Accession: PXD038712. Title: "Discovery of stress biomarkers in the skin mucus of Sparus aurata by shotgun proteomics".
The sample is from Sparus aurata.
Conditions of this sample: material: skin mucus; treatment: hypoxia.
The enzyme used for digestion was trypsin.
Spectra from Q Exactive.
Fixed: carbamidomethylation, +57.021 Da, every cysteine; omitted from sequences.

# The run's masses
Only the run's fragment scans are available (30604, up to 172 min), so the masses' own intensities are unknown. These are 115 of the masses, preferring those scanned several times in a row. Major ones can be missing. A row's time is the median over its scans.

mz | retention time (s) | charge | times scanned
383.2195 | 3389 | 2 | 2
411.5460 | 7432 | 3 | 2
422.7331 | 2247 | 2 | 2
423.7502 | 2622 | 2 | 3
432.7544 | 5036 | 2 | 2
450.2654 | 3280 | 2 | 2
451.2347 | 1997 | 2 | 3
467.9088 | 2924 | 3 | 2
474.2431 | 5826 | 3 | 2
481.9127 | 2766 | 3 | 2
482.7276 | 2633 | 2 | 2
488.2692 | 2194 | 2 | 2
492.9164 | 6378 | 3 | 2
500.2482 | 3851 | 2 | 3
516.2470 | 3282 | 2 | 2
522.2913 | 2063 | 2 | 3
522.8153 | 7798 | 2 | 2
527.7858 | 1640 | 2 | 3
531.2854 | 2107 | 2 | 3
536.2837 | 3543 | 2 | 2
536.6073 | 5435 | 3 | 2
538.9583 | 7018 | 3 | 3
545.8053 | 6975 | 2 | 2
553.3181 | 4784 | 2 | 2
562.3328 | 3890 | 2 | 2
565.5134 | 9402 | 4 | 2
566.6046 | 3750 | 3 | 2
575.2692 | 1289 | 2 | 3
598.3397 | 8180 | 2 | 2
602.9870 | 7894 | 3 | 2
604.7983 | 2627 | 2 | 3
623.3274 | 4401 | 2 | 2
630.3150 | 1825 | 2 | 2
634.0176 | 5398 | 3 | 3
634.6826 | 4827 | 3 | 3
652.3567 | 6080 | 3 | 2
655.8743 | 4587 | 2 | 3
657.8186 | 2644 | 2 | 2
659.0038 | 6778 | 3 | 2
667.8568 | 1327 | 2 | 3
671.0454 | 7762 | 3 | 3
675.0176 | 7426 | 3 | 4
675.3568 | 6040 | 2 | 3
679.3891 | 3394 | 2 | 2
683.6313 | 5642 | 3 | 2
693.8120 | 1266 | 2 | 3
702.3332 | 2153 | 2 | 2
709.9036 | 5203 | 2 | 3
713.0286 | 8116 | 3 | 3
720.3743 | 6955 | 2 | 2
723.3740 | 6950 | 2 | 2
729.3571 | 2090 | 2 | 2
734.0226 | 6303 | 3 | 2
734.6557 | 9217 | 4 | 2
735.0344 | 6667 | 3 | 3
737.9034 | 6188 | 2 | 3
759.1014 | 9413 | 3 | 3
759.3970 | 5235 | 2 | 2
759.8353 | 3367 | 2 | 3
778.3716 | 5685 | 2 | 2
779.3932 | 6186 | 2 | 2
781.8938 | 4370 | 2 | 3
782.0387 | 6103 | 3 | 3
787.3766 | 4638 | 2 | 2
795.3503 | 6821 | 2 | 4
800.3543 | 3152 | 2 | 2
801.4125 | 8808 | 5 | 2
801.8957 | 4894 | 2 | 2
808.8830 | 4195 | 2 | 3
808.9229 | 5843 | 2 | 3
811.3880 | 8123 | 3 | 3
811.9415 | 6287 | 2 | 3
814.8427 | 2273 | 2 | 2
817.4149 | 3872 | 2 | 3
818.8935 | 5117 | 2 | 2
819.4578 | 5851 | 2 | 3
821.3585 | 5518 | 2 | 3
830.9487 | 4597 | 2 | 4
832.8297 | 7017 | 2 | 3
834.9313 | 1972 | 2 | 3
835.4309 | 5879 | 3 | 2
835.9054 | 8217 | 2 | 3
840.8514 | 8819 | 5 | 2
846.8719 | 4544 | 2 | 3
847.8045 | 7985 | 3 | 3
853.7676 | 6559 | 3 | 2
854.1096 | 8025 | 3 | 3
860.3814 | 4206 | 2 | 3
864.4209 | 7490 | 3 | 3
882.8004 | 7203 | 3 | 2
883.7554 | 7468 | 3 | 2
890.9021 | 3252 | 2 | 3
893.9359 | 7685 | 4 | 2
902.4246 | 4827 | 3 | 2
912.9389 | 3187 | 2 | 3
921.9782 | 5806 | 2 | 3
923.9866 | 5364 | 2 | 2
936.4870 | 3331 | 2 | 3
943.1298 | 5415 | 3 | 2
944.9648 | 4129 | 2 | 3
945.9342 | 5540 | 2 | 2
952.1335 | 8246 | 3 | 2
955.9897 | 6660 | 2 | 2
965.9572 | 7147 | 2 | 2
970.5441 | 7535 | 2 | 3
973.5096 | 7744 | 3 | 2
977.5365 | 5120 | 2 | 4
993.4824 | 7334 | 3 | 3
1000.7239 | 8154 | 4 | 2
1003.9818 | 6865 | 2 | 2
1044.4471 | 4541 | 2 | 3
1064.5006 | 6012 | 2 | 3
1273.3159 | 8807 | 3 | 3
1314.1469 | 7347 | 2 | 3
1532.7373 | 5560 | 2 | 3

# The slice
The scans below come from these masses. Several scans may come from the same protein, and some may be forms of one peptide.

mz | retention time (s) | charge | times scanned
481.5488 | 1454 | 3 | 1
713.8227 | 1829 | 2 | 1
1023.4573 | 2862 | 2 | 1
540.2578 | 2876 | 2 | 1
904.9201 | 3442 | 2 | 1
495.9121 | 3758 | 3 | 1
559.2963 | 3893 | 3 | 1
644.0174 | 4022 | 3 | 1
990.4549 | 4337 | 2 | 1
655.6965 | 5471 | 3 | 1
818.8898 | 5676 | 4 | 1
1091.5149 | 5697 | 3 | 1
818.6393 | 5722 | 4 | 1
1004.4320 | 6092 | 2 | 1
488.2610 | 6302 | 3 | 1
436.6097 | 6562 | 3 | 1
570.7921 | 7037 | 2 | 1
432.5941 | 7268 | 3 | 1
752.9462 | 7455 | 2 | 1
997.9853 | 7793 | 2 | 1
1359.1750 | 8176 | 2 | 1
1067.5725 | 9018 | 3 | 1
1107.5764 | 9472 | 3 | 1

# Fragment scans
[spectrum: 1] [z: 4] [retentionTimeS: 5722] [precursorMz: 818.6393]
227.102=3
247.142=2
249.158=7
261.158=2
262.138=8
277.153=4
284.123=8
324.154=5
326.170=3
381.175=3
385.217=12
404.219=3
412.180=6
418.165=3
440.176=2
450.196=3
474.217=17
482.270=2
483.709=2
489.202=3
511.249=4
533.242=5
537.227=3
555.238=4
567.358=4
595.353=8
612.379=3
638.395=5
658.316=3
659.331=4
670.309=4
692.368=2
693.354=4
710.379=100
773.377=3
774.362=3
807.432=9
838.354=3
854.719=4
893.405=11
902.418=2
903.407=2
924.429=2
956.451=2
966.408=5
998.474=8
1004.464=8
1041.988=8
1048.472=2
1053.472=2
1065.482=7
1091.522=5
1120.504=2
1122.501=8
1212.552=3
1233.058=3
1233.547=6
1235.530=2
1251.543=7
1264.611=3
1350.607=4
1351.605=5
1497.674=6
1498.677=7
Top candidate: RVEPLDPPEGSSPGEQVFVEGYENGKPDDK (almost certain, 99%)
Protein: Tyrosine--tRNA ligase (YARS1, A0A671U9T9)
Peak annotations: 227.102 internal EP | 247.142 internal VF | 262.138 y2 | 284.123 internal PEG | 324.154 internal PPE | 326.170 internal VEP | 381.175 internal PPEG | 385.217 b3 | 404.219 b7^2 | 412.180 internal PGEQ | 474.217 y4 | 482.270 b4 | 511.249 internal PGEQV | 533.242 y9^2 | 555.238 internal PPEGSS | 567.358 a5 | 595.353 b5 | 658.316 internal PGEQVF | 659.331 y6 | 692.368 b6-H2O | 693.354 b6-NH3 | 710.379 b6 | 773.377 y7 | 774.362 b15^2 | 807.432 b7 | 854.719 y24^3 | 902.418 y8 | 1004.464 y18^2 | 1065.482 y9 | 1122.501 y10 | 1233.058 y23^2 | 1251.543 y11 | 1264.611 b12 | 1350.607 y12 | 1351.605 y12 isotope | 1497.674 y13 | 1498.677 y13 isotope

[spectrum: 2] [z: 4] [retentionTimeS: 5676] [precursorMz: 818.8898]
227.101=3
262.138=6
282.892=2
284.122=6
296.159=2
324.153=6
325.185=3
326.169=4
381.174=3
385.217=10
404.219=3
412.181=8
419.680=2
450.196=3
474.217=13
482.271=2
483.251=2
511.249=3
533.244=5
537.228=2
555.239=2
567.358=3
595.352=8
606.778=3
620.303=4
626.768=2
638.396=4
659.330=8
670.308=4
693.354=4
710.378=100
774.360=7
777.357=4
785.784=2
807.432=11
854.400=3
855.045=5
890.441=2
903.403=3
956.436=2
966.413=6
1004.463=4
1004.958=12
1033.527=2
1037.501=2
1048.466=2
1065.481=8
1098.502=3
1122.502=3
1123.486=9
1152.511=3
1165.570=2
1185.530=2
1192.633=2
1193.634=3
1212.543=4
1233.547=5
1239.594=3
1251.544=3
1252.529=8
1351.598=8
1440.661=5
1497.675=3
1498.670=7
Against scan 1, the neutral mass is about 1.00 Da heavier. Recurring here: that scan's b4, b5, b6, b7, b7^2, y2, y4 and y6. Moved by the same mass: that scan's y8 to 903.403, y10 to 1123.486, y11 to 1252.529, y12 to 1351.598, y13 to 1498.670.
Top candidate: RVEPLDPPEGSSPGEQVFVEGYEN[+0.9840]GKPDDK (almost certain, 98%)
Protein: Tyrosine--tRNA ligase (YARS1, A0A671U9T9)
Peak annotations: 227.101 internal EP | 262.138 y2 | 284.122 internal PEG | 324.153 internal PPE | 326.169 internal VEP | 381.174 internal PPEG | 385.217 b3 | 404.219 b7^2 | 412.181 internal PGEQ | 474.217 y4 | 482.271 b4 | 511.249 internal PGEQV | 533.244 y14^3 | 555.239 internal PPEGSS | 567.358 a5 | 595.352 b5 | 626.768 y11^2 | 659.330 y6 | 670.308 y18^3 | 693.354 b6-NH3 | 710.378 b6 | 774.360 y7 | 807.432 b7 | 854.400 y15-H2O^2 | 855.045 y24^3 | 903.403 y8 | 956.436 y17^2 | 1004.463 b28^3 | 1004.958 y18^2 | 1033.527 b9 | 1048.466 y19^2 | 1123.486 y10 | 1233.547 y23^2 | 1252.529 y11 | 1351.598 y12 | 1497.675 b28-NH3^2 | 1498.670 y13

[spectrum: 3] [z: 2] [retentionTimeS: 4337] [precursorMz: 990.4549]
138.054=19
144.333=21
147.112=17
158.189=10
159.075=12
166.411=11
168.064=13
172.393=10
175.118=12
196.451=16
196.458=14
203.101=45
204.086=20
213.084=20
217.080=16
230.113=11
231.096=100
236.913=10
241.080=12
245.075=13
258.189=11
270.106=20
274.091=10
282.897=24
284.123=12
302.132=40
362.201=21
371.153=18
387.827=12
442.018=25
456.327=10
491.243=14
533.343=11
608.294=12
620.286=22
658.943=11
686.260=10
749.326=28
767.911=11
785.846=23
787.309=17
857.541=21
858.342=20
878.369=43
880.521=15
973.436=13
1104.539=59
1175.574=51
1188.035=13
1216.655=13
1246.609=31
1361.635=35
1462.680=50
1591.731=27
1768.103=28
Top candidate: TEASETDAALLEEEENTK (almost certain, 99%)
Protein: AT hook containing transcription factor 1 (ahctf1, A0A671UV45)
Peak annotations: 147.112 y1 | 159.075 internal AS | 203.101 a2 | 213.084 b2-H2O | 217.080 internal SE | 231.096 b2 | 284.123 b3-H2O | 302.132 b3 | 362.201 y3 | 371.153 b4-H2O | 491.243 y4 | 620.286 y5 | 749.326 y6 | 787.309 b8-H2O | 858.342 b9-H2O | 878.369 y7 | 973.436 y8-H2O | 1104.539 y9 | 1175.574 y10 | 1246.609 y11 | 1361.635 y12 | 1462.680 y13 | 1591.731 y14

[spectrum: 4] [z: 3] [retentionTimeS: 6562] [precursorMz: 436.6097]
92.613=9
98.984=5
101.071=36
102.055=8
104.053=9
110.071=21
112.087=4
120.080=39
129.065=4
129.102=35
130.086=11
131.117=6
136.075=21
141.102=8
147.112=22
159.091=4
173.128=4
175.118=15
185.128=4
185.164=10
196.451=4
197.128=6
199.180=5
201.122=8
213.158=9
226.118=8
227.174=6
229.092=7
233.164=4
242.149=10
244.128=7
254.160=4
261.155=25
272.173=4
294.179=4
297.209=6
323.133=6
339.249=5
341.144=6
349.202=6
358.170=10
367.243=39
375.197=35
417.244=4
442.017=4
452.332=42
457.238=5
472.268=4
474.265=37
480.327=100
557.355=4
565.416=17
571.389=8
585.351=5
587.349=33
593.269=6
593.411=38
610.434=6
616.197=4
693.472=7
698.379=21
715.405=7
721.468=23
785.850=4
Top candidate: RPLILQLVNNK (almost certain, 99%)
Protein: Dynamin-2 (DNM2, A0A671YUL6)
Peak annotations: 101.071 immonium Q | 112.087 immonium R-NH3 | 129.102 y1-H2O | 130.086 y1-NH3 | 147.112 y1 | 175.118 b3-H2O^2 | 185.164 internal LV-CO | 199.180 internal LI-CO | 213.158 internal LV | 227.174 internal LI | 229.092 internal NN | 242.149 internal LQ | 244.128 y2-NH3 | 254.160 b2 | 261.155 y2 | 294.179 y5^2 | 297.209 b5^2 | 339.249 a3 | 358.170 y3-NH3 | 367.243 b3 | 375.197 y3 | 452.332 a4 | 457.238 y4-NH3 | 474.265 y4 | 480.327 b4 | 565.416 a5 | 587.349 y5 | 593.411 b5 | 693.472 a6 | 698.379 y6-NH3 | 715.405 y6 | 721.468 b6

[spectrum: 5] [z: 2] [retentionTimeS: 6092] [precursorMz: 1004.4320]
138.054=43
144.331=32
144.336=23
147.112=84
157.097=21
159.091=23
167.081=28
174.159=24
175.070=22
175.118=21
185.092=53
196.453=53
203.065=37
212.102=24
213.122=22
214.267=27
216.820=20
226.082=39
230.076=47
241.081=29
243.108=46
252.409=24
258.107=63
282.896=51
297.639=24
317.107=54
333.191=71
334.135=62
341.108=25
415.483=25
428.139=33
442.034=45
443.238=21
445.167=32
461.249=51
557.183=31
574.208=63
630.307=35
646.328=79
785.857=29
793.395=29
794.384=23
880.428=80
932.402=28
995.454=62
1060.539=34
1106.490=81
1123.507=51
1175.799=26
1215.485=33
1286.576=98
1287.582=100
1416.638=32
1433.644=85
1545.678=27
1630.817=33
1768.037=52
Top candidate: not identified

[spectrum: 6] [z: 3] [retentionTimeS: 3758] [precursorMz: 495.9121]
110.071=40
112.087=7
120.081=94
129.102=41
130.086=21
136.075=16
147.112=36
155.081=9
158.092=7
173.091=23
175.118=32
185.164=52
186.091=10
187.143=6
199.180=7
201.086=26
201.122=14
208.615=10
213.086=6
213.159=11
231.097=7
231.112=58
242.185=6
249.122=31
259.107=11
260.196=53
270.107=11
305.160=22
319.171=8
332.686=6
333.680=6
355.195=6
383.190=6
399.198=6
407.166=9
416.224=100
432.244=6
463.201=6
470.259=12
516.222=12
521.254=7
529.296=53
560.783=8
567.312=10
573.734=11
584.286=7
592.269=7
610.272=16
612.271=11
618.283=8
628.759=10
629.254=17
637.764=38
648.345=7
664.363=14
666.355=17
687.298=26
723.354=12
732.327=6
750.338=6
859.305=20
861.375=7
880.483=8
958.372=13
Top candidate: EFAEETIHPGDLK (almost certain, 99%)
Protein: Tyrosine--tRNA ligase (YARS1, A0A671U9T9)
Peak annotations: 110.071 immonium H | 120.081 immonium F | 129.102 y1-H2O | 130.086 y1-NH3 | 147.112 y1 | 242.185 y2-H2O | 249.122 a2 | 259.107 b2-H2O | 260.196 y2 | 270.107 internal PGD | 333.680 y6^2 | 383.190 internal PGDL | 407.166 internal HPGD | 432.244 y4 | 529.296 y5 | 560.783 y10-H2O^2 | 648.345 y6-H2O | 666.355 y6 | 880.483 y8

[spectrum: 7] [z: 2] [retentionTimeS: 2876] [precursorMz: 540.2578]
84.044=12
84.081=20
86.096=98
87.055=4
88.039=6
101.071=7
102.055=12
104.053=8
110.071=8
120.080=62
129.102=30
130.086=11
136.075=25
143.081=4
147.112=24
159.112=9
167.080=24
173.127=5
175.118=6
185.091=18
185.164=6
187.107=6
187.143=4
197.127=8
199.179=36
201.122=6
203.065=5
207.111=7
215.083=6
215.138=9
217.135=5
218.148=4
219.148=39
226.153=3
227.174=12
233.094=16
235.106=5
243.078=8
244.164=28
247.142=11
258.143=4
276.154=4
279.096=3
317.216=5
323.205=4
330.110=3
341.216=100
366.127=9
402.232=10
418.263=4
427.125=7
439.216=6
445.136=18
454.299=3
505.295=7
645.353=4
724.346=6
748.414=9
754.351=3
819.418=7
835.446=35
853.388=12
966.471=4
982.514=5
Top candidate: EMSDYIPPK (almost certain, 99%)
Protein: High mobility group protein B2 (hmgb2b, A0A671UKL0)
Peak annotations: 84.044 immonium E-H2O | 84.081 immonium K-NH3 | 86.096 immonium L/I | 88.039 immonium D | 102.055 a1 | 104.053 immonium M | 129.102 y1-H2O | 130.086 y1-NH3 | 136.075 immonium Y | 147.112 y1 | 203.065 internal SD | 226.153 y2-H2O | 233.094 a2 | 243.078 b2-H2O | 244.164 y2 | 279.096 internal DY | 323.205 y3-H2O | 330.110 b3-H2O | 341.216 y3 | 366.127 internal SDY | 445.136 b4-H2O | 454.299 y4 | 819.418 y7

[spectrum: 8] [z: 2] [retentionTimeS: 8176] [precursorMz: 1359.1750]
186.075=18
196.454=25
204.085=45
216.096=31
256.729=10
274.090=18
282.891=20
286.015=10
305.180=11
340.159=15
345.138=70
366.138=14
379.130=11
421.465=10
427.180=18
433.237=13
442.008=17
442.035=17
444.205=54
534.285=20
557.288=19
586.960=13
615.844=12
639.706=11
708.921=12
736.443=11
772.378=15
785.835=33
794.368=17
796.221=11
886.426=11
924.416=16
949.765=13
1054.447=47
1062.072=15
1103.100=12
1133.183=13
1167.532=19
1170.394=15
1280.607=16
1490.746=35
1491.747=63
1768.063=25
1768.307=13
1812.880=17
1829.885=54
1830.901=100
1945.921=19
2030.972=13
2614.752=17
Top candidate: DVCQCISYASPGPHVFLVVSRLGR (less likely, 35%); or KLEAESNDM[+15.9949]QEQIADLQAQIADLK (less likely, 5%)
Peak annotations (first sequence): 2030.972 b18

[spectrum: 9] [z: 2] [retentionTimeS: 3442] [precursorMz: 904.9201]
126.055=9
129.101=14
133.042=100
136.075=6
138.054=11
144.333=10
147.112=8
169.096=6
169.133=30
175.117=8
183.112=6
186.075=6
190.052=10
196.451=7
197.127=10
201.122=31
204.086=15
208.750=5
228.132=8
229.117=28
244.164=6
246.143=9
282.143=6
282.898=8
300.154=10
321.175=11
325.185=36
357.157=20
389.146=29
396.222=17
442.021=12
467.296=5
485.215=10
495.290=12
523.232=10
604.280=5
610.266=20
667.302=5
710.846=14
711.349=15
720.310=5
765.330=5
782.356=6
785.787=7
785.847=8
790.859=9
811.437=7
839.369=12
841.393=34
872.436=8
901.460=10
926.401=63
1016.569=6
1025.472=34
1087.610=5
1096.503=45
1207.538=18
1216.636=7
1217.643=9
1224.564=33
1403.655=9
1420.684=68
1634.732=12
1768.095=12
Top candidate: DLCPVQAVSTQSSDSSK (almost certain, 99%)
Protein: MAP7 domain containing 3 (map7d3, A0A671UYD9)
Peak annotations: 129.101 y1-H2O | 133.042 immonium C(cam) | 147.112 y1 | 169.133 internal PV-CO | 197.127 internal PV | 201.122 a2 | 228.132 internal VQ | 229.117 b2 | 321.175 y3 | 325.185 internal PVQ | 357.157 internal CPV | 389.146 b3 | 396.222 internal PVQA | 485.215 internal CPVQ | 495.290 internal PVQAV | 523.232 y5 | 610.266 y6 | 710.846 y14^2 | 711.349 y14^2 isotope | 720.310 y7-H2O | 790.859 y15^2 | 839.369 y8 | 926.401 y9 | 1025.472 y10 | 1096.503 y11 | 1207.538 y12-NH3 | 1224.564 y12 | 1403.655 y14-NH3 | 1420.684 y14

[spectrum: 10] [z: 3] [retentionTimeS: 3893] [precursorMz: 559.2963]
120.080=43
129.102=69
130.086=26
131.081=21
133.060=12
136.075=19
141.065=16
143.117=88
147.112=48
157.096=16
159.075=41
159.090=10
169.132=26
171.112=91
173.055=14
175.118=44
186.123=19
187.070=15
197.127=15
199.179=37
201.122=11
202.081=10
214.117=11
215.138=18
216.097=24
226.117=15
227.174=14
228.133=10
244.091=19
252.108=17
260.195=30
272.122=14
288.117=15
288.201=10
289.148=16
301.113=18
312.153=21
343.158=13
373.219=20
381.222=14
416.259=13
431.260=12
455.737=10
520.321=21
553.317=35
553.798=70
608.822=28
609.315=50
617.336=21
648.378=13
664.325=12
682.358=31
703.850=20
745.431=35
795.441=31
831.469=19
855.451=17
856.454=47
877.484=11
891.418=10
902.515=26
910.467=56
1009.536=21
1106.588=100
Top candidate: VAVGDQPVDIEHQIR (almost certain, 99%)
Protein: Dynamin-2 (DNM2, A0A671YUL6)
Peak annotations: 129.102 internal VG-CO | 143.117 a2 | 157.096 internal VG | 169.132 internal PV-CO | 171.112 b2 | 173.055 internal GD | 175.118 y1 | 197.127 internal PV | 216.097 internal DQ-CO | 226.117 internal QP | 228.133 internal AVG | 244.091 internal DQ | 272.122 internal VGD | 288.201 y2 | 301.113 internal GDQ | 312.153 internal PVD | 343.158 internal AVGD | 416.259 y3 | 455.737 y7^2 | 553.317 y4 | 553.798 y9^2 | 608.822 y10-H2O^2 | 609.315 y10-NH3^2 | 682.358 y5 | 703.850 y12^2 | 795.441 y6 | 910.467 y7 | 1009.536 y8 | 1106.588 y9

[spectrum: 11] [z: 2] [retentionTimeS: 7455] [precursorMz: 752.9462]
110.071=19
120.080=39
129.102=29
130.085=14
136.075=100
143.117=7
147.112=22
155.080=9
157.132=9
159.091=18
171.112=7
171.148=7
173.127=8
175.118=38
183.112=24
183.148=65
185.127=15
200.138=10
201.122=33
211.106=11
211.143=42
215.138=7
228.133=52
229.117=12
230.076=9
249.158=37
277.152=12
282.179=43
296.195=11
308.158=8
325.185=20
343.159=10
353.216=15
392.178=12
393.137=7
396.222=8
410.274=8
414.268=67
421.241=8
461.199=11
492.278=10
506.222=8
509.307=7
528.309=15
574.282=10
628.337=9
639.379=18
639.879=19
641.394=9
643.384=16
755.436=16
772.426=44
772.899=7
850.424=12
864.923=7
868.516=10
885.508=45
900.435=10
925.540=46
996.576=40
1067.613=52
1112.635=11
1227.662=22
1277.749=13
Top candidate: LNPLAAGLNLNPGLK (almost certain, 99%)
Protein: Serine and arginine rich splicing factor 11 (SRSF11, A0A671Z3N8)
Peak annotations: 129.102 y1-H2O | 130.085 y1-NH3 | 147.112 y1 | 200.138 a2 | 211.106 b2-NH3 | 228.133 b2 | 282.179 internal PLA | 308.158 b3-NH3 | 325.185 b3 | 353.216 internal PLAA | 396.222 internal NPLA | 414.268 y4 | 421.241 b4-NH3 | 492.278 b5-NH3 | 509.307 b5 | 528.309 y5 | 639.379 y13^2 | 639.879 y13^2 isotope | 641.394 y6 | 755.436 y7 | 868.516 y8 | 925.540 y9 | 996.576 y10 | 1067.613 y11 | 1277.749 y13

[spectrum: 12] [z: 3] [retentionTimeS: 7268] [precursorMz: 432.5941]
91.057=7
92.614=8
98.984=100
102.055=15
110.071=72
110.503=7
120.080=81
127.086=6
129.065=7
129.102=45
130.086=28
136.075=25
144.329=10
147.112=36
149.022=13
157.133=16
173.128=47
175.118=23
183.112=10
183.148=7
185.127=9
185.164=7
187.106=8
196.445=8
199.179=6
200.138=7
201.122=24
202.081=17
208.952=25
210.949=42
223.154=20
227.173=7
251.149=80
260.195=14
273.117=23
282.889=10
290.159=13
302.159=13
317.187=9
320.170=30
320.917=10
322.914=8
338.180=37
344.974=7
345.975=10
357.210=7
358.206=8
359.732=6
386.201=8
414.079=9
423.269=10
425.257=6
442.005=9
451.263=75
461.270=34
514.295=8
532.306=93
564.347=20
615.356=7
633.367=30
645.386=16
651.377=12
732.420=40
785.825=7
Top candidate: HLSIISLASNLK (almost certain, 99%)
Protein: COP9 constitutive photomorphogenic homolog subunit 7A (COPS7A, A0A671YEV1)
Peak annotations: 110.071 immonium H | 129.102 y1-H2O | 130.086 y1-NH3 | 147.112 y1 | 157.133 internal LA-CO | 173.128 internal LS-CO | 183.112 internal LS-H2O | 185.127 internal LA | 199.179 internal II-CO | 201.122 internal LS | 202.081 internal SN | 223.154 a2 | 227.173 internal II | 251.149 b2 | 260.195 y2 | 273.117 internal ASN | 317.187 b6-H2O^2 | 320.170 b3-H2O | 338.180 b3 | 357.210 y3-NH3 | 386.201 internal LASN | 423.269 a4 | 451.263 b4 | 461.270 y4 | 514.295 y5-H2O | 532.306 y5 | 564.347 b5 | 633.367 b6-H2O | 645.386 y6 | 651.377 b6 | 732.420 y7

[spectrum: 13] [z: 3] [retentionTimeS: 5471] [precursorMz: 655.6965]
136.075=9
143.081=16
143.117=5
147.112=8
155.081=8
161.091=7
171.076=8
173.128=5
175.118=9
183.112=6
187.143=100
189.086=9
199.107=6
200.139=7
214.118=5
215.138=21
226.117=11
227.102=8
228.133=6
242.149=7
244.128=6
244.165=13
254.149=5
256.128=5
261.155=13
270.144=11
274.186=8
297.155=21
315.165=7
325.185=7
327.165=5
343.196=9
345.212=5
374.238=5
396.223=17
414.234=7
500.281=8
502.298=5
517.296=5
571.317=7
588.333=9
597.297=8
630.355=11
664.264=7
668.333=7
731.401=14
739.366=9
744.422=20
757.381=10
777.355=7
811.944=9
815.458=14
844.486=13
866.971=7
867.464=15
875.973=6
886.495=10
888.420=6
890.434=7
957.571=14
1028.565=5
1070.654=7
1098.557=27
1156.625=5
Top candidate: TIQVDNSHIILTGAGALNK (almost certain, 99%)
Protein: acetyl-CoA carboxylase (ACACA, A0A671USZ3)
Peak annotations: 147.112 y1 | 187.143 a2 | 200.139 internal QV-CO | 215.138 b2 | 228.133 internal QV | 242.149 internal IQ | 244.128 y2-NH3 | 261.155 y2 | 325.185 b3-H2O | 343.196 b3 | 374.238 y3 | 414.234 y9-NH3^2 | 502.298 y5 | 630.355 y7 | 731.401 y8 | 811.944 y16^2 | 844.486 y9 | 866.971 y17-H2O^2 | 867.464 y17-NH3^2 | 875.973 y17^2 | 957.571 y10 | 1070.654 y11

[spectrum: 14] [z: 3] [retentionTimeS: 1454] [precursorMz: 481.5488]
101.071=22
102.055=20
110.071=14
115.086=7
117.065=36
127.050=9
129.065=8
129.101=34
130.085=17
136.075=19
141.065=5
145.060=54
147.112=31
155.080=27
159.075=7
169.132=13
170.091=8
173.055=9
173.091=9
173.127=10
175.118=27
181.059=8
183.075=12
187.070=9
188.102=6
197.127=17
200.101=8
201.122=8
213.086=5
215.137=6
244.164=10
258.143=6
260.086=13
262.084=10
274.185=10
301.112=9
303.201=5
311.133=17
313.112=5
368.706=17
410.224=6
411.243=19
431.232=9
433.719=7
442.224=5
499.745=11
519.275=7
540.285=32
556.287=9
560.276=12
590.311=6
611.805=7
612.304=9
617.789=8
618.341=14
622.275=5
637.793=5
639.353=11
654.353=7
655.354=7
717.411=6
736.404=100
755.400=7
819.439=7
Top candidate: SGDGENM[+15.9949]PVEHVR (almost certain, 99%)
Protein: Cytoplasmic FMR1-interacting protein (CYFIP1, A0A671VVB8)
Peak annotations: 102.055 immonium E | 110.071 immonium H | 117.065 a2 | 127.050 b2-H2O | 145.060 b2 | 175.118 y1 | 260.086 b3 | 274.185 y2 | 301.112 internal GEN | 368.706 y6^2 | 410.224 y7-CH4SO^2 | 411.243 y3 | 442.224 y7^2 | 540.285 y4 | 639.353 y5 | 736.404 y6 | 819.439 y7-CH4SO

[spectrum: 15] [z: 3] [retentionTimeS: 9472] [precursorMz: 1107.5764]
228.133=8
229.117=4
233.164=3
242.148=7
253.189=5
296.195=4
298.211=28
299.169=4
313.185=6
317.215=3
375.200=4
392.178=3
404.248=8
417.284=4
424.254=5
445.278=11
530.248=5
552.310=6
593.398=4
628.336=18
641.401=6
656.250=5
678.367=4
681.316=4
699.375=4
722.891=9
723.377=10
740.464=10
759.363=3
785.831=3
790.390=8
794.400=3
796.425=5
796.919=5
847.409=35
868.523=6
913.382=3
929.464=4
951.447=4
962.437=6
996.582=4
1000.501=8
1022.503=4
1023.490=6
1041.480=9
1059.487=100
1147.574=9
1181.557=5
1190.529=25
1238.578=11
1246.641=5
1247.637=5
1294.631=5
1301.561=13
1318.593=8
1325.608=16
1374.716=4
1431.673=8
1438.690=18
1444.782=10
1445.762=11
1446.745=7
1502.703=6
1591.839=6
Top candidate: ALIFPVVQQFTEAFVQALQMPDGPSSDSGLK (highly likely, 90%)
Protein: Importin 9 (IPO9, A0A671XL07)
Peak annotations: 228.133 internal VQ | 242.148 internal LQ | 296.195 internal PVV | 298.211 b3 | 299.169 internal VQA | 313.185 internal QAL | 317.215 y3 | 375.200 internal FVQ | 404.248 y4 | 417.284 a4 | 424.254 internal PVVQ | 445.278 b4 | 530.248 y11^2 | 552.310 internal PVVQQ | 641.401 b6 | 699.375 internal PVVQQF | 740.464 b7 | 790.390 y8 | 847.409 y9 | 868.523 b8 | 962.437 y10 | 996.582 b9 | 1041.480 y11-H2O | 1059.487 y11 | 1190.529 y12 | 1301.561 y13-NH3 | 1318.593 y13 | 1431.673 y14 | 1438.690 y27^2 | 1444.782 b13 | 1502.703 y15 | 1591.839 b14
Probable second peptide in the scan: DLYANTVLSGGTTMYPGIADR, charge 2, m/z 1108.04; its peaks: 229.117 b2 | 392.178 b3 | 628.336 y6 | 1023.490 y9 | 1181.557 y11 | 1238.578 y12 | 1325.608 y13

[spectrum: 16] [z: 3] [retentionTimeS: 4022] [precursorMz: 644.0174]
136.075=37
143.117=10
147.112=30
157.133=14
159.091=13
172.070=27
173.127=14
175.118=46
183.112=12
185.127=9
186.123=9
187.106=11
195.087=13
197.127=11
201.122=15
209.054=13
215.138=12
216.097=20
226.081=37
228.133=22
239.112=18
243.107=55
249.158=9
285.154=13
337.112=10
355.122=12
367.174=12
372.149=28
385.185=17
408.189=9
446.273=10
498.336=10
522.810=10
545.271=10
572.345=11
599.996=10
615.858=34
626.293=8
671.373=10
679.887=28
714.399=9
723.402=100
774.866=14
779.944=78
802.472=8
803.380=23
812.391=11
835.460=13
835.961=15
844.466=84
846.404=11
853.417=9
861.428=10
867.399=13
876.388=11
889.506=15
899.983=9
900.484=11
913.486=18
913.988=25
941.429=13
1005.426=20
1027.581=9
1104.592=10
Top candidate: NQELSQSVTSTTRPLLR (almost certain, 99%)
Protein: TATA element modulatory factor 1 (TMF1, A0A671V7W7)
Peak annotations: 173.127 internal LS-CO | 175.118 y1 | 183.112 internal LS-H2O | 187.106 internal SV | 201.122 internal LS | 216.097 internal SQ | 226.081 b2-NH3 | 243.107 b2 | 355.122 b3-NH3 | 372.149 b3 | 498.336 y4 | 522.810 y9^2 | 572.345 y10^2 | 615.858 y11^2 | 671.373 y12-NH3^2 | 679.887 y12^2 | 714.399 y13-H2O^2 | 723.402 y13^2 | 779.944 y14^2 | 835.460 y15-H2O^2 | 835.961 y15-H2O^2 isotope | 844.466 y15^2 | 899.983 y16-NH3^2 | 900.484 y16-NH3^2 isotope | 1027.581 y9-NH3

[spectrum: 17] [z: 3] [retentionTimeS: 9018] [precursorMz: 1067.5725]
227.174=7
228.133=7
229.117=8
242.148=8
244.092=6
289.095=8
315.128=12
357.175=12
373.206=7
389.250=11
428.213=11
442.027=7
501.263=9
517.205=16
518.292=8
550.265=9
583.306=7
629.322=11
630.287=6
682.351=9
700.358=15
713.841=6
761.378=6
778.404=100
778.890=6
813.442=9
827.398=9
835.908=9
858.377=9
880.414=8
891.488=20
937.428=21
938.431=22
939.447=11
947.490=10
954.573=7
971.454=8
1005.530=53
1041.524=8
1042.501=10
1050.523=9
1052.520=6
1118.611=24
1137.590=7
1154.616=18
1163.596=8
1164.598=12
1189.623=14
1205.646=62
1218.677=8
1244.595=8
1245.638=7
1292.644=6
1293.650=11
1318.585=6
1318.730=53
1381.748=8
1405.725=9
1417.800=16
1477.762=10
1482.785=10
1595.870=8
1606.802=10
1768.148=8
Top candidate: TLSQAQALNNLCQLDLVISLNIPYETLR (almost certain, 99%)
Protein: GTP:AMP phosphotransferase AK3, mitochondrial (AK4, A0A671VDT3)
Peak annotations: 228.133 internal LN | 229.117 internal LD | 242.148 internal QL | 289.095 internal CQ | 357.175 internal QLD | 389.250 y3 | 501.263 b5 | 517.205 internal CQLD | 518.292 y4 | 629.322 b6 | 682.351 b7-H2O | 700.358 b7 | 761.378 y6-NH3 | 778.404 y6 | 813.442 b8 | 891.488 y7 | 1005.530 y8 | 1041.524 b10 | 1118.611 y9 | 1154.616 b11 | 1205.646 y10 | 1318.730 y11 | 1417.800 y12

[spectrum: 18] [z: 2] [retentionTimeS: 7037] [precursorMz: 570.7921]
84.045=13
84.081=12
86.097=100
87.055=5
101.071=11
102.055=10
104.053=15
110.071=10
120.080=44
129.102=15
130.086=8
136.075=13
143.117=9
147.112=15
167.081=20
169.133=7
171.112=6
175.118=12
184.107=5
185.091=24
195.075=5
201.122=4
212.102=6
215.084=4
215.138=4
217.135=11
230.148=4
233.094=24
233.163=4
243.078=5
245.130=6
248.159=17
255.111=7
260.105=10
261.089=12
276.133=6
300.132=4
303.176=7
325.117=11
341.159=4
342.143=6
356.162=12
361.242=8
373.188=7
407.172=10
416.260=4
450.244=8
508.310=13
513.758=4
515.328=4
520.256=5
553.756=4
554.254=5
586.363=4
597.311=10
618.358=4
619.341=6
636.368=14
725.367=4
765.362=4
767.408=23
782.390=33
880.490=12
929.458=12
Top candidate: EMLMQFITK (almost certain, 99%)
Protein: Dynamin-2 (DNM2, A0A671YUL6)
Peak annotations: 84.045 immonium E-H2O | 84.081 immonium K-NH3 | 86.097 immonium L/I | 101.071 immonium Q | 102.055 a1 | 104.053 immonium M | 120.080 immonium F | 129.102 y1-H2O | 130.086 y1-NH3 | 147.112 y1 | 215.138 internal IT | 217.135 internal ML-CO | 230.148 y2-H2O | 233.094 a2 | 243.078 b2-H2O | 245.130 internal ML | 248.159 y2 | 260.105 internal MQ | 261.089 b2 | 276.133 internal QF | 356.162 b3-H2O | 361.242 y3 | 373.188 internal LMQ | 407.172 internal MQF | 508.310 y4 | 520.256 internal LMQF | 618.358 y5-H2O | 619.341 y5-NH3 | 636.368 y5 | 767.408 y6 | 880.490 y7

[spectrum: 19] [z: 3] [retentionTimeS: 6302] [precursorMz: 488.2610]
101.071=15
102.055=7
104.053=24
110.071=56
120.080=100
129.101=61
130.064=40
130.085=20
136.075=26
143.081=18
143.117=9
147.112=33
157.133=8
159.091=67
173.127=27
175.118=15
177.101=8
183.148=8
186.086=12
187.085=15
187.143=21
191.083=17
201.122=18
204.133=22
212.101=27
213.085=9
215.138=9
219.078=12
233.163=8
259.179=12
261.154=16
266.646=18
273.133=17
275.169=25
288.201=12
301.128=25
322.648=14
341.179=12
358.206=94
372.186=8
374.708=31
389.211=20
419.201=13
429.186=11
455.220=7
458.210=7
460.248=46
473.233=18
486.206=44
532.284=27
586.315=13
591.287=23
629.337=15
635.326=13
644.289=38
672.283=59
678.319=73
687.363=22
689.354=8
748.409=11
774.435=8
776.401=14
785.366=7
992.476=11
Top candidate: IFRDPFTLDPNK (almost certain, 99%)
Protein: Glutamine synthetase (LOC115592361, A0A671YVC0)
Peak annotations: 120.080 immonium F | 129.101 y1-H2O | 130.085 y1-NH3 | 147.112 y1 | 233.163 a2 | 261.154 y2 | 266.646 b4^2 | 341.179 y3-NH3 | 358.206 y3 | 419.201 internal FRD | 455.220 y4-H2O | 473.233 y4 | 532.284 b4 | 586.315 y5 | 629.337 b5 | 687.363 y6 | 748.409 a6 | 776.401 b6
Probable second peptide in the scan: HYGAGWLSMANAGK, charge 3, m/z 488.24; its peaks: 204.133 y2 | 275.169 y3 | 301.128 b2 | 389.211 y4 | 429.186 b4 | 460.248 y5 | 486.206 b5 | 591.287 y6 | 672.283 b6 | 678.319 y7 | 785.366 b7

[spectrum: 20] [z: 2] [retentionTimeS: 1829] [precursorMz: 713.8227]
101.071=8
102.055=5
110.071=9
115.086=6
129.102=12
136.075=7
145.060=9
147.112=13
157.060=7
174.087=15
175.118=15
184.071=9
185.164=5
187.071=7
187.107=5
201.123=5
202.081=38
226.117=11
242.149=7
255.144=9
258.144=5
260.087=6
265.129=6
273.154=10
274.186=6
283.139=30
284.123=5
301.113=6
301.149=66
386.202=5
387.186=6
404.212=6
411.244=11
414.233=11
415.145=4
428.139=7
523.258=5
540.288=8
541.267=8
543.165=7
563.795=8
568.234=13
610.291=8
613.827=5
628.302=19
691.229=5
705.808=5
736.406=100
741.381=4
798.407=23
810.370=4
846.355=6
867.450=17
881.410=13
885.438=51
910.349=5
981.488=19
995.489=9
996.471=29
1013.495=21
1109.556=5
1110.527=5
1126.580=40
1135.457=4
Compared with scan 14, the neutral mass is about 15.99 Da lighter. Recurring here: scan 14's b2, b3, y1, y2, y3, y4 and y6.
Top candidate: SGDGENMPVEHVR (almost certain, 99%)
Protein: Cytoplasmic FMR1-interacting protein (CYFIP1, A0A671VVB8)
Peak annotations: 102.055 immonium E | 110.071 immonium H | 145.060 b2 | 175.118 y1 | 260.087 b3 | 274.186 y2 | 301.113 internal GEN | 411.244 y3 | 428.139 b5-H2O | 523.258 y4-NH3 | 540.288 y4 | 543.165 b6-NH3 | 691.229 b7 | 736.406 y6 | 867.450 y7 | 981.488 y8 | 1110.527 y9
Probable second peptide in the scan: NSVLQSGLSHQEK, charge 2, m/z 713.87; its peaks: 147.112 y1 | 202.081 b2 | 301.149 b3 | 404.212 y3 | 414.233 b4 | 541.267 y4 | 628.302 y5 | 741.381 y6 | 798.407 y7 | 885.438 y8 | 1013.495 y9 | 1126.580 y10

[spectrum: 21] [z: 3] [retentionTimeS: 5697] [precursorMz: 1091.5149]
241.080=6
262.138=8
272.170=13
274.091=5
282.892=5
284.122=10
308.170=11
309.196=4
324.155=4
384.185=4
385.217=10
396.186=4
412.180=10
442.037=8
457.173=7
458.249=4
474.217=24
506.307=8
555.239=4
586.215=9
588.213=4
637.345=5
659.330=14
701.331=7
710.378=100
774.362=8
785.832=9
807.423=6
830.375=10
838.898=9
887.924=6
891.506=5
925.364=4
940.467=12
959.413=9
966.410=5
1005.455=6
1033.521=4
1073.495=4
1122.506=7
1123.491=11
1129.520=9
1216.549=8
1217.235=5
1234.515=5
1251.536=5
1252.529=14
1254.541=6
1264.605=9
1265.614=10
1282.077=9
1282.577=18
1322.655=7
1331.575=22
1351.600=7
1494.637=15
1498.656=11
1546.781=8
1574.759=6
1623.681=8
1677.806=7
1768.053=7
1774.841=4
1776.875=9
The same neutral mass as scan 2, at another charge and at about the same time. Shared peaks include that scan's y2, y4, y6, y7, y10, y11, y12 and y13.
Top candidate: RVEPLDPPEGSSPGEQVFVEGYEN[+0.9840]GKPDDK (highly likely, 90%)
Protein: Tyrosine--tRNA ligase (YARS1, A0A671U9T9)
Peak annotations: 262.138 y2 | 284.122 internal PEG | 324.155 internal PPE | 385.217 b3 | 412.180 internal PGEQ | 474.217 y4 | 555.239 internal PPEGSS | 659.330 y6 | 701.331 b14-NH3^2 | 710.378 b6 | 774.362 y7 | 807.423 b7 | 887.924 b17^2 | 1033.521 b9 | 1123.491 y10 | 1234.515 y11-H2O | 1252.529 y11 | 1264.605 b12 | 1265.614 b12 isotope | 1282.077 y24^2 | 1282.577 y24^2 isotope | 1351.600 y12 | 1498.656 y13 | 1774.841 b17

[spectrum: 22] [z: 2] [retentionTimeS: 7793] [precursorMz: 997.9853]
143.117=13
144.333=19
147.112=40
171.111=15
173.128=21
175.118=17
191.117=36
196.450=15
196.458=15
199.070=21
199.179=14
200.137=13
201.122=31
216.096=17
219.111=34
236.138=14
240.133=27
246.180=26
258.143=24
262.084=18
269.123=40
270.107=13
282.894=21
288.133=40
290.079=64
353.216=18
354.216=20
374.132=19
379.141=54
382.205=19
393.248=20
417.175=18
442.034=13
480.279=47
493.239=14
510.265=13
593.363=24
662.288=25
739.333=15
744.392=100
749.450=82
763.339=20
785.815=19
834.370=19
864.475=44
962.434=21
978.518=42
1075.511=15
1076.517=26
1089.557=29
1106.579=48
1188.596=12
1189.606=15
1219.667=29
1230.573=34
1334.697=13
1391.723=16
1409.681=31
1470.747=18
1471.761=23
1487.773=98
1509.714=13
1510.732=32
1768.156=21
Top candidate: AFCEPGNIQNN[+0.9840]GVLSFVK (almost certain, 99%)
Protein: Tyrosine--tRNA ligase (YARS1, A0A671U9T9)
Peak annotations: 147.112 y1 | 173.128 internal LS-CO | 191.117 a2 | 201.122 internal LS | 219.111 b2 | 246.180 y2 | 262.084 internal CE-CO | 269.123 internal PGN | 290.079 internal CE | 379.141 b3 | 382.205 internal PGNI | 393.248 y3 | 480.279 y4 | 510.265 internal PGNIQ | 593.363 y5 | 744.392 y14^2 | 749.450 y7 | 864.475 y8 | 978.518 y9 | 1089.557 y10-NH3 | 1106.579 y10 | 1219.667 y11 | 1470.747 y14-NH3 | 1471.761 y14-NH3 isotope | 1487.773 y14

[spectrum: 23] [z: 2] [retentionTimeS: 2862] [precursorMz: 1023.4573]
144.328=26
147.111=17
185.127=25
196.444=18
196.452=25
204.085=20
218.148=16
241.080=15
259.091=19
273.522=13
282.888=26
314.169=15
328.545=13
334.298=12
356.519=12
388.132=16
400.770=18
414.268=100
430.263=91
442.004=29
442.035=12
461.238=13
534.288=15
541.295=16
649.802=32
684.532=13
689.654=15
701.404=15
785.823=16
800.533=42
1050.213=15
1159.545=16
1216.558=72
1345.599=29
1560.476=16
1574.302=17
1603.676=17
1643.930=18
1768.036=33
Top candidate: LAEEEEEGDEEVEQPSVK (highly likely, 90%)
Protein: AT hook containing transcription factor 1 (ahctf1, A0A671UV45)
Peak annotations: 147.111 y1 | 185.127 b2 | 314.169 b3 | 388.132 internal EEE | 430.263 y4 | 541.295 y5-NH3 | 1159.545 y10 | 1216.558 y11 | 1345.599 y12 | 1603.676 y14

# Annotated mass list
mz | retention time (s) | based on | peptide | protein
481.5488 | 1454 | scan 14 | SGDGENM[+15.9949]PVEHVR | CYFIP1
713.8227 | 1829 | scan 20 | SGDGENMPVEHVR | CYFIP1
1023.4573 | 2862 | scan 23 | LAEEEEEGDEEVEQPSVK | ahctf1
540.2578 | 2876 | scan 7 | EMSDYIPPK | hmgb2b
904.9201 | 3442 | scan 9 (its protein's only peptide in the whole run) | DLCPVQAVSTQSSDSSK | map7d3 (rests on one peptide)
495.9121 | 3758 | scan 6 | EFAEETIHPGDLK | YARS1
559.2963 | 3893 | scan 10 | VAVGDQPVDIEHQIR | DNM2
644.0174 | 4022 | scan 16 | NQELSQSVTSTTRPLLR | TMF1
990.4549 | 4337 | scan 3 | TEASETDAALLEEEENTK | ahctf1
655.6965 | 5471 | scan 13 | TIQVDNSHIILTGAGALNK | ACACA
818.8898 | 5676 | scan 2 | RVEPLDPPEGSSPGEQVFVEGYEN[+0.9840]GKPDDK | YARS1
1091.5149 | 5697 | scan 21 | RVEPLDPPEGSSPGEQVFVEGYEN[+0.9840]GKPDDK | YARS1
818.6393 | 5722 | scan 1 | RVEPLDPPEGSSPGEQVFVEGYENGKPDDK | YARS1
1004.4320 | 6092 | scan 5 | unlabelled | -
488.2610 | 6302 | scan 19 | IFRDPFTLDPNK | Glutamine synthetase (A0A671YVC0)
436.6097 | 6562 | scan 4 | RPLILQLVNNK | DNM2
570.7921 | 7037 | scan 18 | EMLMQFITK | DNM2
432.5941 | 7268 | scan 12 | HLSIISLASNLK | COPS7A
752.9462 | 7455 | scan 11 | LNPLAAGLNLNPGLK | SRSF11
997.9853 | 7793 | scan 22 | AFCEPGNIQNN[+0.9840]GVLSFVK | YARS1
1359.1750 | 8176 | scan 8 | DVCQCISYASPGPHVFLVVSRLGR (only a guess) | -
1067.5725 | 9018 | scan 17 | TLSQAQALNNLCQLDLVISLNIPYETLR | AK4
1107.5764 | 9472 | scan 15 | ALIFPVVQQFTEAFVQALQMPDGPSSDSGLK | IPO9

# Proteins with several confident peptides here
- Scans 1, 2, 6, 21 and 22: 3 peptides of Tyrosine--tRNA ligase (YARS1, A0A671U9T9). These scans cover residues 248-265, 298-310 and 456-485 of its 533 residues.
- Scans 3 and 23: 2 peptides of AT hook containing transcription factor 1 (ahctf1, A0A671UV45). These scans cover residues 1264-1281 and 2363-2380 of its 2661 residues.
- Scans 4, 10 and 18: 3 peptides of Dynamin-2 (DNM2, A0A671YUL6). These scans cover residues 67-77 and 143-166 of its 889 residues.